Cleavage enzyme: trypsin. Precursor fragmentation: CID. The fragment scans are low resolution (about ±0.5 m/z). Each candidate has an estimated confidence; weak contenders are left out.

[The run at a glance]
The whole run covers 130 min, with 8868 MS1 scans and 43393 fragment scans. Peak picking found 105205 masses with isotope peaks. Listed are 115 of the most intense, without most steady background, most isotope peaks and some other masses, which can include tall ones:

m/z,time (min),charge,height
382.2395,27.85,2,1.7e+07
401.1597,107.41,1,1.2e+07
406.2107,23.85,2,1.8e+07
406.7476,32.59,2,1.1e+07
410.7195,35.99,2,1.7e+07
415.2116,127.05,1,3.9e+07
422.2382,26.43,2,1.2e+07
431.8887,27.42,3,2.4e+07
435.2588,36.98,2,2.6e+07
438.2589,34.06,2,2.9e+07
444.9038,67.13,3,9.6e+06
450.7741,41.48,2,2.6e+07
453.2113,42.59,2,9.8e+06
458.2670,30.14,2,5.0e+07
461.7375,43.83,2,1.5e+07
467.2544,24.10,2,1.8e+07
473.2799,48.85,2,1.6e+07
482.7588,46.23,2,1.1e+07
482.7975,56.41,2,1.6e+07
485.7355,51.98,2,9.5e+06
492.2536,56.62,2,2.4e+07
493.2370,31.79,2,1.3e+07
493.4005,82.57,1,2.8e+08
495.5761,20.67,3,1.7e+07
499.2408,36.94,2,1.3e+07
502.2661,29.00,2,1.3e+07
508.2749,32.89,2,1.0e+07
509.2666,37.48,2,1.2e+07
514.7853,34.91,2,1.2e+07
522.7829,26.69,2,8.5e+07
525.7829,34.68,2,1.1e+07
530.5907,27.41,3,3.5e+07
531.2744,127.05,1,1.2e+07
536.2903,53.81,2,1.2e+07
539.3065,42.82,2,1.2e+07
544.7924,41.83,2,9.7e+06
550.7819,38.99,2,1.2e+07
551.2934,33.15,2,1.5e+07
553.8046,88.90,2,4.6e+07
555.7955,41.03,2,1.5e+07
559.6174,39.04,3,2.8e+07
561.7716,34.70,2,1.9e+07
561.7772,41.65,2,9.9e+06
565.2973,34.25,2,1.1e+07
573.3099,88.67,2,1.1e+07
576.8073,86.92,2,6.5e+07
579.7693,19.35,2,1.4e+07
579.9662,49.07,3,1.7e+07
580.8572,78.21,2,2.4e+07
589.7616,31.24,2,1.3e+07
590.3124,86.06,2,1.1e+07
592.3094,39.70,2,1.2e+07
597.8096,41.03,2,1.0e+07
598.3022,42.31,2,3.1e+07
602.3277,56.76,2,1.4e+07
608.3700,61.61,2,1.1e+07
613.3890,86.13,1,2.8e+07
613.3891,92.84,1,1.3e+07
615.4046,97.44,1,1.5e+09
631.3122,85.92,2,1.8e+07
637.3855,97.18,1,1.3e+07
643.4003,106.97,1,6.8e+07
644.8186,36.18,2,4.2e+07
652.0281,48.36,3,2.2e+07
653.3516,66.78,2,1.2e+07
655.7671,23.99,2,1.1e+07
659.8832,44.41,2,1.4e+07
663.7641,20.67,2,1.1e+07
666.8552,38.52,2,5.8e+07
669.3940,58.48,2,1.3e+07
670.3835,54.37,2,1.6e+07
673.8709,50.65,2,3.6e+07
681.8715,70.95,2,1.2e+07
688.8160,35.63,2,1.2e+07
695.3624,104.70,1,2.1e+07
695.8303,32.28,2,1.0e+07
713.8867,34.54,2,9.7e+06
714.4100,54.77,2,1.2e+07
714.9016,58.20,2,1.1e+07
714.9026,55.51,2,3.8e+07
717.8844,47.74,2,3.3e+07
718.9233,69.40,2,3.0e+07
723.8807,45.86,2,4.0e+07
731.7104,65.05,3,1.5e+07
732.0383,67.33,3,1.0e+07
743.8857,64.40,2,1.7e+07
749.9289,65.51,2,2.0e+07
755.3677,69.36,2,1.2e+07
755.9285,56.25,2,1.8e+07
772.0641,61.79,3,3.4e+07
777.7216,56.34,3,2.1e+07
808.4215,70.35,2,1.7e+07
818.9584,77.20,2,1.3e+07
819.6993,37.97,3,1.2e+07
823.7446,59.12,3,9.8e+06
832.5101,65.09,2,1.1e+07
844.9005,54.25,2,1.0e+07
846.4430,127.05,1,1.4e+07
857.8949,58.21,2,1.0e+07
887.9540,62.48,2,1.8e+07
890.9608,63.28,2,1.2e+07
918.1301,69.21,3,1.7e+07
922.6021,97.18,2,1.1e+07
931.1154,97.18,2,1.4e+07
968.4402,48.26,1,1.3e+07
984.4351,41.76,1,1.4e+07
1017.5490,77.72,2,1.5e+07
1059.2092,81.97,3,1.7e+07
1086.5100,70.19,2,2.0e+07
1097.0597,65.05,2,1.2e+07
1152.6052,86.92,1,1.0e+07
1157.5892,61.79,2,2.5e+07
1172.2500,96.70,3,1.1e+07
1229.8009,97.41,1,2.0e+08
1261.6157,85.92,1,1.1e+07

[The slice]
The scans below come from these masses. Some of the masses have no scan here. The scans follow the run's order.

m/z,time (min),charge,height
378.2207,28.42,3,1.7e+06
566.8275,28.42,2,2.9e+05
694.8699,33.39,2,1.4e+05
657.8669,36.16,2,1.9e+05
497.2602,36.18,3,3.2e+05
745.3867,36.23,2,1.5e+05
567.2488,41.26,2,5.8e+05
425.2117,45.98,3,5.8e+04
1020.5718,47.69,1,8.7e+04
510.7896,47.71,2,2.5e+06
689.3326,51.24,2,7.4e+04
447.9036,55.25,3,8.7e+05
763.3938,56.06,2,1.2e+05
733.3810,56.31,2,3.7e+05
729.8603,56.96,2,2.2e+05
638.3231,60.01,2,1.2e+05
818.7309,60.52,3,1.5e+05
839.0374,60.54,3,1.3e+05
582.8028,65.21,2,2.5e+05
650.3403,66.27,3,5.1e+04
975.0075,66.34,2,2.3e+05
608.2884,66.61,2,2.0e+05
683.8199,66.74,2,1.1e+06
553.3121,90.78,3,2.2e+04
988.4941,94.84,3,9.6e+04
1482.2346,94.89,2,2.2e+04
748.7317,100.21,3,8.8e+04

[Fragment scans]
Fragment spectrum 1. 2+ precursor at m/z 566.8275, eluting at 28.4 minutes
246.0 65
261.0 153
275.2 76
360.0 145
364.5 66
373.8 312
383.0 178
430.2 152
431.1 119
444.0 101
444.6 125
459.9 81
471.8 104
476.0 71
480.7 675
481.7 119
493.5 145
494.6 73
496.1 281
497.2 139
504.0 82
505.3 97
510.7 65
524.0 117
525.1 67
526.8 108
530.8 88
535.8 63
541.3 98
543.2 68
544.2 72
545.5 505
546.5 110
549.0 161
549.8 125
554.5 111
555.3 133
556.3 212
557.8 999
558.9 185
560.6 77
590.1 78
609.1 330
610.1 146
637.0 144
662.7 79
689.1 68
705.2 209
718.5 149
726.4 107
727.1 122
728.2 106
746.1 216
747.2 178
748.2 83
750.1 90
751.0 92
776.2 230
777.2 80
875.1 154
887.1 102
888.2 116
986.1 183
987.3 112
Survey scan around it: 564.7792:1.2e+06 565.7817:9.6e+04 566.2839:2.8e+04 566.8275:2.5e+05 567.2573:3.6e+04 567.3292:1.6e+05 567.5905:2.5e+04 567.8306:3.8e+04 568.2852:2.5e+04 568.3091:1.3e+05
Suggested sequence: GDTLHIIHVK [secure]
Marked peaks: 246.0 (y2), 383.0 (y3), 496.1 (y4), 609.1 (y5), 746.1 (y6), 373.8 (y6^2), 430.2 (y7^2), 480.7 (y8^2), 524.0 (b5), 637.0 (b6), 750.1 (b7), 557.8 (parent-H2O^2), 610.1 (y5+i)

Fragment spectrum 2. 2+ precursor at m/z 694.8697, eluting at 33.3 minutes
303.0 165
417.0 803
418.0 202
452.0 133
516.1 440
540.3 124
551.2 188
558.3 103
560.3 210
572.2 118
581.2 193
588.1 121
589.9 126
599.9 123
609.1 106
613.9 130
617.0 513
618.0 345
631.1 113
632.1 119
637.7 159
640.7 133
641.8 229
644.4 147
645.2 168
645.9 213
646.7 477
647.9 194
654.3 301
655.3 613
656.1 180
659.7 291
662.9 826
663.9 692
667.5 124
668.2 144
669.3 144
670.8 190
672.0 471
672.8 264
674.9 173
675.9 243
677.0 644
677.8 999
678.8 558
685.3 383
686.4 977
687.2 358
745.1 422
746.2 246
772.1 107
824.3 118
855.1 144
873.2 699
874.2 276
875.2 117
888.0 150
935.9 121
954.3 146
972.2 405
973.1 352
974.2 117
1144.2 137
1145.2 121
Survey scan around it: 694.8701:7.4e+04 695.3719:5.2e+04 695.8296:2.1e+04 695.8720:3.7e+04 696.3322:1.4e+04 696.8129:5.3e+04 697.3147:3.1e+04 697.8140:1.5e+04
Suggested sequence: VGLM(ox)VQQTVNQR [secure]
Marked peaks: 303.0 (y2), 617.0 (y5), 745.1 (y6), 873.2 (y7), 972.2 (y8), 560.3 (y9^2), 645.2 (y11^2), 772.1 (b7), 417.0 (y3 or b4), 516.1 (y4 or b5), 855.1 (b8-H2O or y7-H2O), 954.3 (b9-H2O or y8-H2O), 746.2 (y6+i), 874.2 (y7+i)

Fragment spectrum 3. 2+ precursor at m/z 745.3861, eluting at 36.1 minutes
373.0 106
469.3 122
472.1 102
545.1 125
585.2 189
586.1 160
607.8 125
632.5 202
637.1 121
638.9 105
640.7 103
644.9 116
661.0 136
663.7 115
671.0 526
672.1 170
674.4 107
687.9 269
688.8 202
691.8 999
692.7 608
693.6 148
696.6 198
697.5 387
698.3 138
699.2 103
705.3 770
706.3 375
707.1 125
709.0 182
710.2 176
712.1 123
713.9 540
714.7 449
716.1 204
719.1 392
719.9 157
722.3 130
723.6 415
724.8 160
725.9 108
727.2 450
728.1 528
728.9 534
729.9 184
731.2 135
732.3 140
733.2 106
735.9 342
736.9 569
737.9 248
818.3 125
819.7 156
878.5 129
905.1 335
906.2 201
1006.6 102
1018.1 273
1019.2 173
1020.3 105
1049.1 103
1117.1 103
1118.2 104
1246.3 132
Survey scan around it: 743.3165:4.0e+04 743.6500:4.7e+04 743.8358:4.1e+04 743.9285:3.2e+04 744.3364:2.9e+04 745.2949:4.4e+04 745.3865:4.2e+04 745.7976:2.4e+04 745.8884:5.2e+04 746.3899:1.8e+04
Suggested sequence: DKEVISSWGVQNK [secure]
Marked peaks: 545.1 (y5), 731.2 (y6), 818.3 (y7), 905.1 (y8), 1018.1 (y9), 1246.3 (y11), 687.9 (y12^2), 373.0 (b3), 472.1 (b4), 585.2 (b5), 735.9 (parent-H2O^2), 906.2 (y8+i), 1019.2 (y9+i)

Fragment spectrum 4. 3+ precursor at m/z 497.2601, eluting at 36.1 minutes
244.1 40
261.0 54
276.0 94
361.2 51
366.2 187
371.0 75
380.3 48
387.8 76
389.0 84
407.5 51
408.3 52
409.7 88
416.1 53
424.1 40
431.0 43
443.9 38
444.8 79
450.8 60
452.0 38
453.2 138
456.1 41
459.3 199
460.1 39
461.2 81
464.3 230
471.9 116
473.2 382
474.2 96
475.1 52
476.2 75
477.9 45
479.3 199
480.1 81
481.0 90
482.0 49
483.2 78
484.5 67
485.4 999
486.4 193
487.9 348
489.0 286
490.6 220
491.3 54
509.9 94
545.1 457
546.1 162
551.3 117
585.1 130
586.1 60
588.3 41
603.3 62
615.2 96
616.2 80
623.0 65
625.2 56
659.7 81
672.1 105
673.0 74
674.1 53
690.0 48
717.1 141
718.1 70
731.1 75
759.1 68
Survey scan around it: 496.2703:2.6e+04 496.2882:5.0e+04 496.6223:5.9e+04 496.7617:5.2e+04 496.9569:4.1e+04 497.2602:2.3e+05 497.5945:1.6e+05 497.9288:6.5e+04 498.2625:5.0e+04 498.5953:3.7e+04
The same neutral mass as scan 3, in a different charge state and at about the same time. Shared peaks include that scan's b5, y5 and y6.
Suggested sequence: DKEVISSWGVQNK [secure]
Marked peaks: 261.0 (y2), 389.0 (y3), 487.9 (y4), 545.1 (y5), 731.1 (y6), 366.2 (y6^2), 409.7 (y7^2), 453.2 (y8^2), 509.9 (y9^2), 585.1 (b5), 759.1 (b7), 473.2 (b8^2), 551.3 (b10^2), 672.1 (b6 or b12^2), 546.1 (y5+i), 586.1 (b5+i)

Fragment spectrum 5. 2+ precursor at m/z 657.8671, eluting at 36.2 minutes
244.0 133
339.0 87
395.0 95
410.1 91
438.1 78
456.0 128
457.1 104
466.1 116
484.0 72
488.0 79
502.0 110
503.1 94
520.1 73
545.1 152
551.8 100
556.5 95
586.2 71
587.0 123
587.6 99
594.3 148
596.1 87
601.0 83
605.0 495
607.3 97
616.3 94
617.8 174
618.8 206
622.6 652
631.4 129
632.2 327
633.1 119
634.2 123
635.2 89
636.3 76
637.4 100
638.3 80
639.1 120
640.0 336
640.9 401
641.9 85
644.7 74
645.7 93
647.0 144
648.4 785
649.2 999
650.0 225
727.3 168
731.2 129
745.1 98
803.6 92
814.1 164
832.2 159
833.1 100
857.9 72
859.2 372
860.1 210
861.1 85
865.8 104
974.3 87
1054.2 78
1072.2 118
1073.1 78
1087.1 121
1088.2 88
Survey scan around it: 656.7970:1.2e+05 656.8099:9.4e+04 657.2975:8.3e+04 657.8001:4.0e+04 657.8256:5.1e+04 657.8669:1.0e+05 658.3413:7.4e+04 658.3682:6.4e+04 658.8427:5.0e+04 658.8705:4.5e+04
Suggested sequence: QVIAATVSSDPVK [secure]
Marked peaks: 545.1 (y5), 632.2 (y6), 731.2 (y7), 832.2 (y8), 974.3 (y10), 395.0 (b4-NH3), 466.1 (b5-NH3), 648.4 (parent-H2O^2), 633.1 (y6+i), 833.1 (y8+i)

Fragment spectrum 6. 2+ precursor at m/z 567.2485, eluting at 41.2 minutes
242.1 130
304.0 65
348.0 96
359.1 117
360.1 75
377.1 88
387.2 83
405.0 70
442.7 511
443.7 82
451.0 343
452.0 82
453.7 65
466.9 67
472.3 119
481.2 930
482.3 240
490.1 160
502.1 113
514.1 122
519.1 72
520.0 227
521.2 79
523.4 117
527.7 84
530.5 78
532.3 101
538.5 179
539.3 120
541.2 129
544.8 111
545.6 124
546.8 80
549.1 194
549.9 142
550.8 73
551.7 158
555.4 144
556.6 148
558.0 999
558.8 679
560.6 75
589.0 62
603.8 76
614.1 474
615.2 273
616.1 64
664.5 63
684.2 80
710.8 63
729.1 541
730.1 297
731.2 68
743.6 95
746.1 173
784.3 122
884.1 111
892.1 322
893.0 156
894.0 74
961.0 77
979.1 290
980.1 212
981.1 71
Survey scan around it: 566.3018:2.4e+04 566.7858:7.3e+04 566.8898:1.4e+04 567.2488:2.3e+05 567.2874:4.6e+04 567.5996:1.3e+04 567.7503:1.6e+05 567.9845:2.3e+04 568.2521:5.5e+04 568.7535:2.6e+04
Suggested sequence: GPSYDYFER [secure]
Marked peaks: 304.0 (y2), 451.0 (y3), 614.1 (y4), 729.1 (y5), 892.1 (y6), 979.1 (y7), 490.1 (y7^2), 538.5 (y8^2), 242.1 (b3), 405.0 (b4), 520.0 (b5), 481.2 (y7-H2O^2), 502.1 (b5-H2O), 558.0 (parent-H2O^2), 452.0 (y3+i), 521.2 (b5+i), 730.1 (y5+i), 893.0 (y6+i), 980.1 (y7+i)

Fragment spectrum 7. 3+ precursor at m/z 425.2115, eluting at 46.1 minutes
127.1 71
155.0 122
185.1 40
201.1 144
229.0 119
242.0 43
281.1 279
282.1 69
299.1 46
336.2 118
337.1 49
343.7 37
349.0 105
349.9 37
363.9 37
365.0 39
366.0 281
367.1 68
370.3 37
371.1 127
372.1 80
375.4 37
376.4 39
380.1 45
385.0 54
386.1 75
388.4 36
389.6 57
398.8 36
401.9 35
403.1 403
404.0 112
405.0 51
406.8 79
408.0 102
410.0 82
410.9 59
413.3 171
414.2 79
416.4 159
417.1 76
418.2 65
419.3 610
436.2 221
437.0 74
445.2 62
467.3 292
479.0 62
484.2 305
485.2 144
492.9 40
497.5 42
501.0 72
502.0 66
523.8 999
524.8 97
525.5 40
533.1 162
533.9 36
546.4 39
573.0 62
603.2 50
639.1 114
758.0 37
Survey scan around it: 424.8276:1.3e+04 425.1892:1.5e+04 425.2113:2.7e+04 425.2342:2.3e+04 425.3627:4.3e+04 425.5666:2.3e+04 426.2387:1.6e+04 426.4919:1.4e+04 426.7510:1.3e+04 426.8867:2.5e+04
Suggested sequence: none found

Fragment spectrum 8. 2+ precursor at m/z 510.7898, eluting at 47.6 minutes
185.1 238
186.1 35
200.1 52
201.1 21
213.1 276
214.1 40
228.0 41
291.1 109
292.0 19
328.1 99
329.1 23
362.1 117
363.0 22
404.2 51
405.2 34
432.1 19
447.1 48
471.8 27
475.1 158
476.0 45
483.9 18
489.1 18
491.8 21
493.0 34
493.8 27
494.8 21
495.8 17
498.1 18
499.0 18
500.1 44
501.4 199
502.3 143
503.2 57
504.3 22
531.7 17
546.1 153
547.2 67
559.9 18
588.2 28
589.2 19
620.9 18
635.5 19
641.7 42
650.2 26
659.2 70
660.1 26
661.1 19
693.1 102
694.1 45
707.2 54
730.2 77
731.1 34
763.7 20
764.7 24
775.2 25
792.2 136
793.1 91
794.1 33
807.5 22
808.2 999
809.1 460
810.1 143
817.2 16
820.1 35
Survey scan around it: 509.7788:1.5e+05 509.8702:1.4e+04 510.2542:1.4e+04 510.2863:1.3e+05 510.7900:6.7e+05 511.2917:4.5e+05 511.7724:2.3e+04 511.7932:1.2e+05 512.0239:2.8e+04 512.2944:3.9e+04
Suggested sequence: LVDFALASGK [secure]
Marked peaks: 291.1 (y3), 362.1 (y4), 693.1 (y7), 808.2 (y8), 213.1 (b2), 328.1 (b3), 659.2 (b6), 730.2 (b7), 185.1 (a2), 447.1 (a4), 475.1 (b4 or y5), 546.1 (y6 or b5), 501.4 (parent-H2O^2), 363.0 (y4+i), 660.1 (b6+i), 694.1 (y7+i), 731.1 (b7+i), 809.1 (y8+i)

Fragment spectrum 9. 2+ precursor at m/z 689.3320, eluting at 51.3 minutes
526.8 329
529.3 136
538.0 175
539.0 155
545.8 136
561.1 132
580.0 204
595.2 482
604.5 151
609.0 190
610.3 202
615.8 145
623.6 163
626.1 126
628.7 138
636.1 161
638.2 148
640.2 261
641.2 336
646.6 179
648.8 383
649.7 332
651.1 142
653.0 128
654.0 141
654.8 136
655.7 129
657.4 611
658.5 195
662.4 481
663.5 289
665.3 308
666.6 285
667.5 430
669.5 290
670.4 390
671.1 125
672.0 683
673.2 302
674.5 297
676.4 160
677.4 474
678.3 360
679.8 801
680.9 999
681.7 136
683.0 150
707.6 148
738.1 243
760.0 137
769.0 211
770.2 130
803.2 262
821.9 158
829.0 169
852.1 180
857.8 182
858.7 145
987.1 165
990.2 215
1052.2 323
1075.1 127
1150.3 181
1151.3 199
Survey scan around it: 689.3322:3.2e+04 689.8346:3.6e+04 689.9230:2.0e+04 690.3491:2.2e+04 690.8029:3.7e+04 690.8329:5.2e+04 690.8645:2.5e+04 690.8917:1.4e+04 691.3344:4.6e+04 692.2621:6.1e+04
Suggested sequence: NIVEALEAM(ox)DEK [probable]
Marked peaks: 538.0 (y4), 609.0 (y5), 738.1 (y6), 1150.3 (y10), 640.2 (b6)

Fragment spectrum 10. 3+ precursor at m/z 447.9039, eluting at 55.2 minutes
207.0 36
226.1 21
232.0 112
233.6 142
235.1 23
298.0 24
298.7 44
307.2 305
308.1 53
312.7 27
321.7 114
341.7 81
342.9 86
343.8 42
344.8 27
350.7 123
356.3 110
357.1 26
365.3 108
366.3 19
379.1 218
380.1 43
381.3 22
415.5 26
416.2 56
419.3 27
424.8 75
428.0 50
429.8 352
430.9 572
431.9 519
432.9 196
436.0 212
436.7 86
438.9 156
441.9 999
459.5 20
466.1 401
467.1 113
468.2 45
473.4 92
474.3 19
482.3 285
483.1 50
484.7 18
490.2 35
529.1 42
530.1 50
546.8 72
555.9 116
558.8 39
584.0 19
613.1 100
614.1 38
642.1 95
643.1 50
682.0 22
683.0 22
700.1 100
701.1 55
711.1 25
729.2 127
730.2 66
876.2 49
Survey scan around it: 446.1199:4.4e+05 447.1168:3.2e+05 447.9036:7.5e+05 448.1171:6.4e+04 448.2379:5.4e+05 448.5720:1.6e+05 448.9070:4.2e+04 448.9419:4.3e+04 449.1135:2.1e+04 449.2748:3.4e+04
Suggested sequence: KPW(ox)TLSFSFGR [favoured]
Marked peaks: 232.0 (y2), 379.1 (y3), 466.1 (y4), 233.6 (y4^2), 613.1 (y5), 307.2 (y5^2), 700.1 (y6), 350.7 (y6^2), 558.8 (y9^2), 226.1 (b2), 428.0 (b3), 529.1 (b4), 642.1 (b5), 321.7 (b5^2), 729.2 (b6), 365.3 (b6^2), 876.2 (b7), 438.9 (b7^2), 482.3 (b8^2), 555.9 (b9^2), 341.7 (y6-H2O^2), 356.3 (b6-H2O^2), 429.8 (b7-H2O^2), 441.9 (parent-H2O^3), 380.1 (y3+i), 467.1 (y4+i), 614.1 (y5+i), 643.1 (b5+i), 701.1 (y6+i), 730.2 (b6+i)

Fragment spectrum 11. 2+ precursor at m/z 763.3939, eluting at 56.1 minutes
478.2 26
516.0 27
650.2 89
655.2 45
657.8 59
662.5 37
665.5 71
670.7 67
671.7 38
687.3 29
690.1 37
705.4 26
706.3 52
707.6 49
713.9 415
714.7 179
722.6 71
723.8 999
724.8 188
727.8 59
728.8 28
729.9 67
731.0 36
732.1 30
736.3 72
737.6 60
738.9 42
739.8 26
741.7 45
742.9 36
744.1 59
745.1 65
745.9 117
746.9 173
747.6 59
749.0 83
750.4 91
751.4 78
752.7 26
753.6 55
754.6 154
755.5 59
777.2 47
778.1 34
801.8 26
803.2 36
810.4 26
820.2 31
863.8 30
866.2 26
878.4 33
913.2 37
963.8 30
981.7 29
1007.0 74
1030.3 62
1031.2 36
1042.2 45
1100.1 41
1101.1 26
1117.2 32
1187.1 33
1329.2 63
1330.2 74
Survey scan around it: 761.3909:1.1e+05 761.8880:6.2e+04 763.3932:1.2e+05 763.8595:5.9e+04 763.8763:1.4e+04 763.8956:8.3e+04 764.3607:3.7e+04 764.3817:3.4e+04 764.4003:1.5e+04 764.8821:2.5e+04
Suggested sequence: VPPDSPLAPQWYR [uncertain]
Marked peaks: 749.0 (y5), 820.2 (y6), 1030.3 (y8), 1117.2 (y9), 713.9 (y12^2), 706.3 (b7), 777.2 (b8), 803.2 (y6-NH3), 1031.2 (y8+i)

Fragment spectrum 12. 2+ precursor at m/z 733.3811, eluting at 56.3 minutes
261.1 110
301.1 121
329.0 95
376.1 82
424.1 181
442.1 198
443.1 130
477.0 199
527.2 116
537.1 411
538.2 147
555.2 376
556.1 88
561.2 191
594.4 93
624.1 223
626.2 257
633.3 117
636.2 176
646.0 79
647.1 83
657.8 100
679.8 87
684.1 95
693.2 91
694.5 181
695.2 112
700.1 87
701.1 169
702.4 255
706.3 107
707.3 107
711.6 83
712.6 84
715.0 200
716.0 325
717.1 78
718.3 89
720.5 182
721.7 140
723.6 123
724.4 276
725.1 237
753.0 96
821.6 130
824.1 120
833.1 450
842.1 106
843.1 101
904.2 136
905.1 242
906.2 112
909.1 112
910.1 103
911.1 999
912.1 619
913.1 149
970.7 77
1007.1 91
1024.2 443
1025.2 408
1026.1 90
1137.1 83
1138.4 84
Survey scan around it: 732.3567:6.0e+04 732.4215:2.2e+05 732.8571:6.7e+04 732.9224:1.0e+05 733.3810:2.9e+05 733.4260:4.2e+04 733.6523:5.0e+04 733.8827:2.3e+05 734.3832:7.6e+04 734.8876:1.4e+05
Suggested sequence: GTGLILGTEFTDNK [secure]
Marked peaks: 261.1 (y2), 376.1 (y3), 477.0 (y4), 624.1 (y5), 753.0 (y6), 911.1 (y8), 1024.2 (y9), 329.0 (b4), 442.1 (b5), 555.2 (b6), 646.0 (y12-NH3^2), 424.1 (b5-H2O), 537.1 (b6-H2O), 695.2 (b8-H2O), 301.1 (a4), 527.2 (a6), 724.4 (parent-H2O^2), 538.2 (b6-H2O+i), 556.1 (b6+i), 912.1 (y8+i)

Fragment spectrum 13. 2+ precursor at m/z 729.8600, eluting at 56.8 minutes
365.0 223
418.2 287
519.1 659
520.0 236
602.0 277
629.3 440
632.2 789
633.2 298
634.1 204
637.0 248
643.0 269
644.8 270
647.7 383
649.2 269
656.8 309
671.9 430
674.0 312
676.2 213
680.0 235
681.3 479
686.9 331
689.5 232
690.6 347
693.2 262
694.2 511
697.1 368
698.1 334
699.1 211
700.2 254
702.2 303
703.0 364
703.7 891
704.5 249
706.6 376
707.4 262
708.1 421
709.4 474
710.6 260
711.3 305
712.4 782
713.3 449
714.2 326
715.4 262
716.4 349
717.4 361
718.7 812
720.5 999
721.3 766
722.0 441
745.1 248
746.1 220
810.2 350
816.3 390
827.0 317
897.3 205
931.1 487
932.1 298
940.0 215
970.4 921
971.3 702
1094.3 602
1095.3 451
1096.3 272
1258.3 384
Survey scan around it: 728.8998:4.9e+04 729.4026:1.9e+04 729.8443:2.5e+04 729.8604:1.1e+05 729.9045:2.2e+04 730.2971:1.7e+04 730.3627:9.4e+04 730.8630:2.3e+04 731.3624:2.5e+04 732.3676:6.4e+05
Suggested sequence: SNYYDALLTAEAK [secure]
Marked peaks: 418.2 (y4), 519.1 (y5), 632.2 (y6), 745.1 (y7), 816.3 (y8), 1094.3 (y10), 629.3 (y11^2), 365.0 (b3), 643.0 (b5), 720.5 (parent-H2O^2), 520.0 (y5+i), 633.2 (y6+i), 1095.3 (y10+i)

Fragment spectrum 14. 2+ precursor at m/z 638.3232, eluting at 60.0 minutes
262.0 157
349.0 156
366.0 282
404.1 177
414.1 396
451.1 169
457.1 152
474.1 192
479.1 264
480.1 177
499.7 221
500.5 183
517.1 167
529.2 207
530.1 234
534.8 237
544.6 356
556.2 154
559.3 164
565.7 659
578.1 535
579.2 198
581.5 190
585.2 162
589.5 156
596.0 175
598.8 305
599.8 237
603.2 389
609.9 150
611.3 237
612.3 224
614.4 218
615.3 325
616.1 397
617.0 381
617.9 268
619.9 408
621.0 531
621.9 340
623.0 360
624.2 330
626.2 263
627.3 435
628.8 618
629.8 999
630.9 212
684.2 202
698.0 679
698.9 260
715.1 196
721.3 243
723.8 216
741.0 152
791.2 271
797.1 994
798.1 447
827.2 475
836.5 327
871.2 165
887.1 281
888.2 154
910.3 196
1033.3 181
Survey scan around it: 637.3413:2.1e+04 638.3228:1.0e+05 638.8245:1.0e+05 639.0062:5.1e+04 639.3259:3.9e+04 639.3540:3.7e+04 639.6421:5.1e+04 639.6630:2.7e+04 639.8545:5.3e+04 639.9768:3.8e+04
Suggested sequence: FAFIVYDASSR [secure]
Marked peaks: 262.0 (y2), 349.0 (y3), 534.8 (y5), 698.0 (y6), 797.1 (y7), 910.3 (y8), 529.2 (y9^2), 366.0 (b3), 479.1 (b4), 578.1 (b5), 741.0 (b6), 517.1 (y5-H2O), 451.1 (a4), 579.2 (b5+i), 698.9 (y6+i), 798.1 (y7+i)

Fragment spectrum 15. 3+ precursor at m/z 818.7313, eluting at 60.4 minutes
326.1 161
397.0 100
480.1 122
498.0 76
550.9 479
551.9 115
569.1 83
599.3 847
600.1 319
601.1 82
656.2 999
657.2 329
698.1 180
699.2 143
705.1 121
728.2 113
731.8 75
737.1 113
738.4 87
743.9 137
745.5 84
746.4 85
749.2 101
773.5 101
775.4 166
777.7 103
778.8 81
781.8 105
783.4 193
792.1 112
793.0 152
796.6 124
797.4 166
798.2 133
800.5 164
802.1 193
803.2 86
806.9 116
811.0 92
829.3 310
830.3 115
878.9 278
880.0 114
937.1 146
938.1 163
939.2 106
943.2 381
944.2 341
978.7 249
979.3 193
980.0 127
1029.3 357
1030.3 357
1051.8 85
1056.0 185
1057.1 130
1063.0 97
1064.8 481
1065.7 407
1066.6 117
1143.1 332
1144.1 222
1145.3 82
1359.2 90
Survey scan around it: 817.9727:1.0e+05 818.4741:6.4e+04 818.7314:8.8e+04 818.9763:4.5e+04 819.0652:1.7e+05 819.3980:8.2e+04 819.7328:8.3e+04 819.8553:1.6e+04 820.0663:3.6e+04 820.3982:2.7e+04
Suggested sequence: (ac)-ALVATAEVC(cam)DANPHM(ox)IQTGELR [secure]
Marked peaks: 599.3 (y10^2), 656.2 (y11^2), 749.2 (y13^2), 829.3 (y14^2), 878.9 (y15^2), 943.2 (y16^2), 978.7 (y17^2), 1029.3 (y18^2), 1064.8 (y19^2), 326.1 (b3), 397.0 (b4), 498.0 (b5), 569.1 (b6), 698.1 (b7), 797.4 (b8), 1143.1 (b11), 746.4 (b14^2), 480.1 (b5-H2O), 1144.1 (b11+i)

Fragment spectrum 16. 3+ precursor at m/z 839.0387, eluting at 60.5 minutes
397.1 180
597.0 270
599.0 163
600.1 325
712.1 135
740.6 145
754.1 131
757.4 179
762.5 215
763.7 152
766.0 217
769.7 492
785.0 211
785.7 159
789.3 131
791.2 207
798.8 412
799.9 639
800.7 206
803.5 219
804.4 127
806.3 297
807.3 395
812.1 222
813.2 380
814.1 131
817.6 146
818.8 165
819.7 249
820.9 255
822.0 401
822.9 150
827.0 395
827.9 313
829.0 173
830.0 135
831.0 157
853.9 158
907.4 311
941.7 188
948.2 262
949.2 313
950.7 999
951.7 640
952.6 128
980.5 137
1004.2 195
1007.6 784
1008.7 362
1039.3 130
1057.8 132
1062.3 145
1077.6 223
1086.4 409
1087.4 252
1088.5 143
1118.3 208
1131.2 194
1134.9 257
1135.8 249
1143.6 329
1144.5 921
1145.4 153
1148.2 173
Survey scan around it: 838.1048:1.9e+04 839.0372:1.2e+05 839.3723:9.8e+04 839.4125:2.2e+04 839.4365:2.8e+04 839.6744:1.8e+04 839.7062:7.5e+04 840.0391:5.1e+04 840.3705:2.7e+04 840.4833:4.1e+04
Suggested sequence: DLDGTISTSFLHC(cam)DVTNETDM(ox)K [favoured]
Marked peaks: 813.2 (y13^2), 907.4 (y15^2), 950.7 (y16^2), 1007.6 (y17^2), 1086.4 (y19^2), 803.5 (b8), 804.4 (b8+i)

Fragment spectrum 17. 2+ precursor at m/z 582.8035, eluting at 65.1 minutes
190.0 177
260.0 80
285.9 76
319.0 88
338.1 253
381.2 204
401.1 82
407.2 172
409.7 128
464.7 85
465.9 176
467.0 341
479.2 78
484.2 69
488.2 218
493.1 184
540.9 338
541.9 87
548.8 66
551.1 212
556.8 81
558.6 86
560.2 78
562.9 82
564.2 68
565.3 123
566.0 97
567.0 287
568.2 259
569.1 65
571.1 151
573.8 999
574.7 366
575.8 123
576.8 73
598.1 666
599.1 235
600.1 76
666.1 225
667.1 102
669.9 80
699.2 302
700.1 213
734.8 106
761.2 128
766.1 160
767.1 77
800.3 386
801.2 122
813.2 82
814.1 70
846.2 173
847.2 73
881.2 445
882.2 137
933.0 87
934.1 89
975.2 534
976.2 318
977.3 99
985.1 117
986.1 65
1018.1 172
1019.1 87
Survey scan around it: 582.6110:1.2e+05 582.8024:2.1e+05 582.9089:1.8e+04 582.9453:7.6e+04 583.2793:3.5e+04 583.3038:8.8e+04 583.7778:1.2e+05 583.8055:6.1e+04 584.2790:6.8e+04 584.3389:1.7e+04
Suggested sequence: (ac)-M(ox)EFTPQLLK [secure]
Marked peaks: 260.0 (y2), 598.1 (y5), 699.2 (y6), 846.2 (y7), 975.2 (y8), 488.2 (y8^2), 190.0 (b1), 319.0 (b2), 465.9 (b3), 567.0 (b4), 1018.1 (b8), 484.2 (y4-NH3), 479.2 (y8-H2O^2), 548.8 (b4-H2O), 573.8 (parent-H2O^2), 599.1 (y5+i), 847.2 (y7+i), 976.2 (y8+i), 1019.1 (b8+i)

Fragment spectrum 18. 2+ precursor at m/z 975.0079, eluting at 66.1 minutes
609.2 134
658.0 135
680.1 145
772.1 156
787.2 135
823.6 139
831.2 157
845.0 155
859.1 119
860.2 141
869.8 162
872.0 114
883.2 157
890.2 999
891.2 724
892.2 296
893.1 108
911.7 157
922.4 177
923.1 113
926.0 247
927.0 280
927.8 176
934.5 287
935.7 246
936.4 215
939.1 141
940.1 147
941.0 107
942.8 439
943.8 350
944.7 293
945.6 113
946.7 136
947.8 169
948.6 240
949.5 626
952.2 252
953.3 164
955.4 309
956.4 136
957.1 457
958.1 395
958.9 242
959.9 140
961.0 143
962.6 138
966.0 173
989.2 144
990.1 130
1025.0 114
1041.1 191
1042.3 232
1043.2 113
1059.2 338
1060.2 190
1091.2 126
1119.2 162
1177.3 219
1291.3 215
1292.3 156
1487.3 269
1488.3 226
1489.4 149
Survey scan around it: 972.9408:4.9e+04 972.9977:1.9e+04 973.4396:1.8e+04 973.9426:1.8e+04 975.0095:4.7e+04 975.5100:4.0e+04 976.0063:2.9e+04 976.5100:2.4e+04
Suggested sequence: M(ox)ISNPVNSTVPIASEVFK [secure]
Marked peaks: 609.2 (y5), 680.1 (y6), 890.2 (y8), 989.2 (y9), 1177.3 (y11), 1291.3 (y12), 1487.3 (y14), 658.0 (b6), 772.1 (b7), 859.1 (b8), 1059.2 (b10), 966.0 (parent-H2O^2), 891.2 (y8+i), 1060.2 (b10+i), 1292.3 (y12+i), 1488.3 (y14+i)

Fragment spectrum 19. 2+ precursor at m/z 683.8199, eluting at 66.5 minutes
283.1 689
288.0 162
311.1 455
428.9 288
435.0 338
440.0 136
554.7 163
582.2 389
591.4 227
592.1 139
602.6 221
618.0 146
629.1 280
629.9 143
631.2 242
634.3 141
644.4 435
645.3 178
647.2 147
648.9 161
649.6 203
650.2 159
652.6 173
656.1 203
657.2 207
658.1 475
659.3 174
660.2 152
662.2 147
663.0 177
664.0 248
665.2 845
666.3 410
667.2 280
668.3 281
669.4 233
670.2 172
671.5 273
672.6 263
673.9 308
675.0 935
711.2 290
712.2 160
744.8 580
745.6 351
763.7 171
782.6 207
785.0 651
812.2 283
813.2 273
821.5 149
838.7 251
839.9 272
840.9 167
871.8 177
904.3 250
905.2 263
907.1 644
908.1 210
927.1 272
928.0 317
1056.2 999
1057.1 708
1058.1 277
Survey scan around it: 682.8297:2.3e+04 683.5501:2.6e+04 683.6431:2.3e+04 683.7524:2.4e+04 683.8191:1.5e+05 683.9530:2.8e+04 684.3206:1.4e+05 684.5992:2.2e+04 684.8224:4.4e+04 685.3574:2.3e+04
Suggested sequence: YFEDTEFFIR [secure]
Marked peaks: 288.0 (y2), 435.0 (y3), 582.2 (y4), 711.2 (y5), 812.2 (y6), 927.1 (y7), 1056.2 (y8), 311.1 (b2), 440.0 (b3), 656.1 (b5), 785.0 (b6), 283.1 (a2), 675.0 (parent-H2O^2), 712.2 (y5+i), 1057.1 (y8+i)

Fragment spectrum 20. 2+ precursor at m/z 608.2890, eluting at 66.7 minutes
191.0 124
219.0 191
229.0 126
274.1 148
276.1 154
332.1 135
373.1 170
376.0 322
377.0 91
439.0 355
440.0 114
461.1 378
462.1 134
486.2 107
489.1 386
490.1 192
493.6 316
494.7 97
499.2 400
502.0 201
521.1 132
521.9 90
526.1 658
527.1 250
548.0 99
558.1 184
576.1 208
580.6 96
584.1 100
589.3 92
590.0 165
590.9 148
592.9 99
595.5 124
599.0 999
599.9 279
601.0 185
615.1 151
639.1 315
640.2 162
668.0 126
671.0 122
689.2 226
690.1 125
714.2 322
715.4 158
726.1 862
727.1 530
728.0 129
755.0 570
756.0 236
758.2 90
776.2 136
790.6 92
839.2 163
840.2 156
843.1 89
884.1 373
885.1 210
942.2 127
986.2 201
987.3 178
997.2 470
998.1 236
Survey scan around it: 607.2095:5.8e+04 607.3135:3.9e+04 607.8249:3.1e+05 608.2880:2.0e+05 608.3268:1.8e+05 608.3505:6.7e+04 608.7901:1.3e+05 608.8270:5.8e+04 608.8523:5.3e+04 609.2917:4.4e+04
Suggested sequence: not identified

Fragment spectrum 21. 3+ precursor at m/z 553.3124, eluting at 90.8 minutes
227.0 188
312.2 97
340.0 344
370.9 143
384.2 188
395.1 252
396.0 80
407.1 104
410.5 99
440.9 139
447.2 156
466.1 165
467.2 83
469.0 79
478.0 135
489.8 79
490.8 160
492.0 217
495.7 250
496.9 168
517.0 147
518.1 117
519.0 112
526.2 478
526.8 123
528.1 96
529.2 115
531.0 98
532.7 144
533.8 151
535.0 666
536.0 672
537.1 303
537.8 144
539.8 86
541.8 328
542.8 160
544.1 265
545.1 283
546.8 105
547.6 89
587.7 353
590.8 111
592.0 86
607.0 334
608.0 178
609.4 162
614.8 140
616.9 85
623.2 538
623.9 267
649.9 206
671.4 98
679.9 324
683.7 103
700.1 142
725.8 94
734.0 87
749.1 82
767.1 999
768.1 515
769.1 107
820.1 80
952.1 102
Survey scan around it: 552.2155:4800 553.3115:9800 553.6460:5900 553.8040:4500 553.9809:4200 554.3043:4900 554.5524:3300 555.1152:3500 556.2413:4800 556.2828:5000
Suggested sequence: EAVIAALVANVEAM(ox)IK [secure]
Marked peaks: 407.1 (y3), 607.0 (y5), 495.7 (y9^2), 587.7 (y11^2), 623.2 (y12^2), 679.9 (y13^2), 384.2 (b8^2), 526.2 (b11^2), 590.8 (b12^2), 700.1 (b14^2), 608.0 (y5+i)

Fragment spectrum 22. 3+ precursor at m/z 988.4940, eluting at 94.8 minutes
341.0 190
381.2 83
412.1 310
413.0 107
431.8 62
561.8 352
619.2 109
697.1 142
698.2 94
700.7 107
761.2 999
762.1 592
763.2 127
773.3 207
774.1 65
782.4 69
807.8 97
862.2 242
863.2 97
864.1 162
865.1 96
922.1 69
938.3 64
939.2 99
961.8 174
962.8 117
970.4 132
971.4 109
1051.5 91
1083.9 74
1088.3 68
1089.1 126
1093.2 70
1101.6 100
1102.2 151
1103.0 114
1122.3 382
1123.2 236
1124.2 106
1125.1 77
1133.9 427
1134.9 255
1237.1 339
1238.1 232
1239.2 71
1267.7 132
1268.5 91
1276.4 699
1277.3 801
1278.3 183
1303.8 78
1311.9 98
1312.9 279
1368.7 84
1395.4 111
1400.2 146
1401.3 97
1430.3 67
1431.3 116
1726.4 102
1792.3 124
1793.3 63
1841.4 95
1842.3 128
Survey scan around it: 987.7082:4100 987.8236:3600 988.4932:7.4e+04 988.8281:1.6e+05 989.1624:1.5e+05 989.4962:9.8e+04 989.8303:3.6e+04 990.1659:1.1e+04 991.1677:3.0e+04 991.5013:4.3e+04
Suggested sequence: NLLAPSTPFFFNTLYDPYTPGADFVR [probable]
Marked peaks: 761.2 (y7), 381.2 (y7^2), 862.2 (y8), 431.8 (y8^2), 1122.3 (y10), 561.8 (y10^2), 1237.1 (y11), 619.2 (y11^2), 1400.2 (y12), 700.7 (y12^2), 807.8 (y14^2), 938.3 (y16^2), 1133.9 (y19^2), 1276.4 (y22^2), 1311.9 (y23^2), 1368.7 (y24^2), 341.0 (b3), 412.1 (b4), 697.1 (b7), 1088.3 (b10), 782.4 (b14^2), 1726.4 (b15), 970.4 (b17^2), 1051.5 (b18^2), 1102.2 (b19^2), 1395.4 (b25^2), 773.3 (b14-H2O^2), 413.0 (b4+i), 762.1 (y7+i), 863.2 (y8+i), 1123.2 (y10+i), 1238.1 (y11+i), 1401.3 (y12+i)

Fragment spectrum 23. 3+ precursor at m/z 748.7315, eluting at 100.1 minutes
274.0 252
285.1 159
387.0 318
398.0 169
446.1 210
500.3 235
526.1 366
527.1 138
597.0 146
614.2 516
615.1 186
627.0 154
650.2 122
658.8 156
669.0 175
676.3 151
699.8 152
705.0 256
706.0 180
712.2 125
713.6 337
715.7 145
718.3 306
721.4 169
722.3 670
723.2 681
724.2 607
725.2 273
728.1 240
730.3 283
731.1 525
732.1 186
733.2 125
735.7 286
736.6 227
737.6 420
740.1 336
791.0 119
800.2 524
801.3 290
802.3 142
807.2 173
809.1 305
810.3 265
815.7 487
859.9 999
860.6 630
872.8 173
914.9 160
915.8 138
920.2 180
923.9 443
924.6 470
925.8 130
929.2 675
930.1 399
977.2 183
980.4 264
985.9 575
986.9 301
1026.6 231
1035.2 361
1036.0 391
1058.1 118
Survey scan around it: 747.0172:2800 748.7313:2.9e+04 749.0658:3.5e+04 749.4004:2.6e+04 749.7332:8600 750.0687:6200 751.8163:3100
Suggested sequence: GNLLQTIGDQFEQWNLLVR [probable]
Marked peaks: 274.0 (y2), 387.0 (y3), 500.3 (y4), 614.2 (y5), 800.2 (y6), 809.1 (y13^2), 859.9 (y14^2), 923.9 (y15^2), 980.4 (y16^2), 285.1 (b3), 398.0 (b4), 526.1 (b5), 658.8 (b12^2), 815.7 (b14^2), 872.8 (b15^2), 929.2 (b16^2), 985.9 (b17^2), 1036.0 (b18^2), 914.9 (y15-H2O^2), 920.2 (b16-H2O^2), 712.2 (a7), 723.2 (b13^2 or b7-NH3), 527.1 (b5+i), 615.1 (y5+i), 801.3 (y6+i)

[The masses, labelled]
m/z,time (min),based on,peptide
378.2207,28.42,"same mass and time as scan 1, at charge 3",GDTLHIIHVK
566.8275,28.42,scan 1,GDTLHIIHVK
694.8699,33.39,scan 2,VGLM(ox)VQQTVNQR
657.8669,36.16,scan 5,QVIAATVSSDPVK
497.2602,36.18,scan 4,DKEVISSWGVQNK
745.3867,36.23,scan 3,DKEVISSWGVQNK
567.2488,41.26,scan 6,GPSYDYFER
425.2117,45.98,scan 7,unlabelled
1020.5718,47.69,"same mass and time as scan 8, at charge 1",LVDFALASGK
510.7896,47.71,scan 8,LVDFALASGK
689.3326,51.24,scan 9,NIVEALEAM(ox)DEK
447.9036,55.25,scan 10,KPW(ox)TLSFSFGR (uncertain)
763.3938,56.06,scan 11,VPPDSPLAPQWYR (only a guess)
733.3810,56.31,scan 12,GTGLILGTEFTDNK
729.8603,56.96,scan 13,SNYYDALLTAEAK
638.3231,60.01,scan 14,FAFIVYDASSR
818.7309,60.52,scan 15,(ac)-ALVATAEVC(cam)DANPHM(ox)IQTGELR
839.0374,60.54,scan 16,DLDGTISTSFLHC(cam)DVTNETDM(ox)K (uncertain)
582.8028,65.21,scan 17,(ac)-M(ox)EFTPQLLK
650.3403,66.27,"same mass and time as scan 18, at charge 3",M(ox)ISNPVNSTVPIASEVFK
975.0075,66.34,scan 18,M(ox)ISNPVNSTVPIASEVFK
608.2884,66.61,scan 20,unlabelled
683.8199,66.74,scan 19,YFEDTEFFIR
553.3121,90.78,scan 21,EAVIAALVANVEAM(ox)IK
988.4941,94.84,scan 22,NLLAPSTPFFFNTLYDPYTPGADFVR
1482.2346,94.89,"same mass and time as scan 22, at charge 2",NLLAPSTPFFFNTLYDPYTPGADFVR
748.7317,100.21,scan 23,GNLLQTIGDQFEQWNLLVR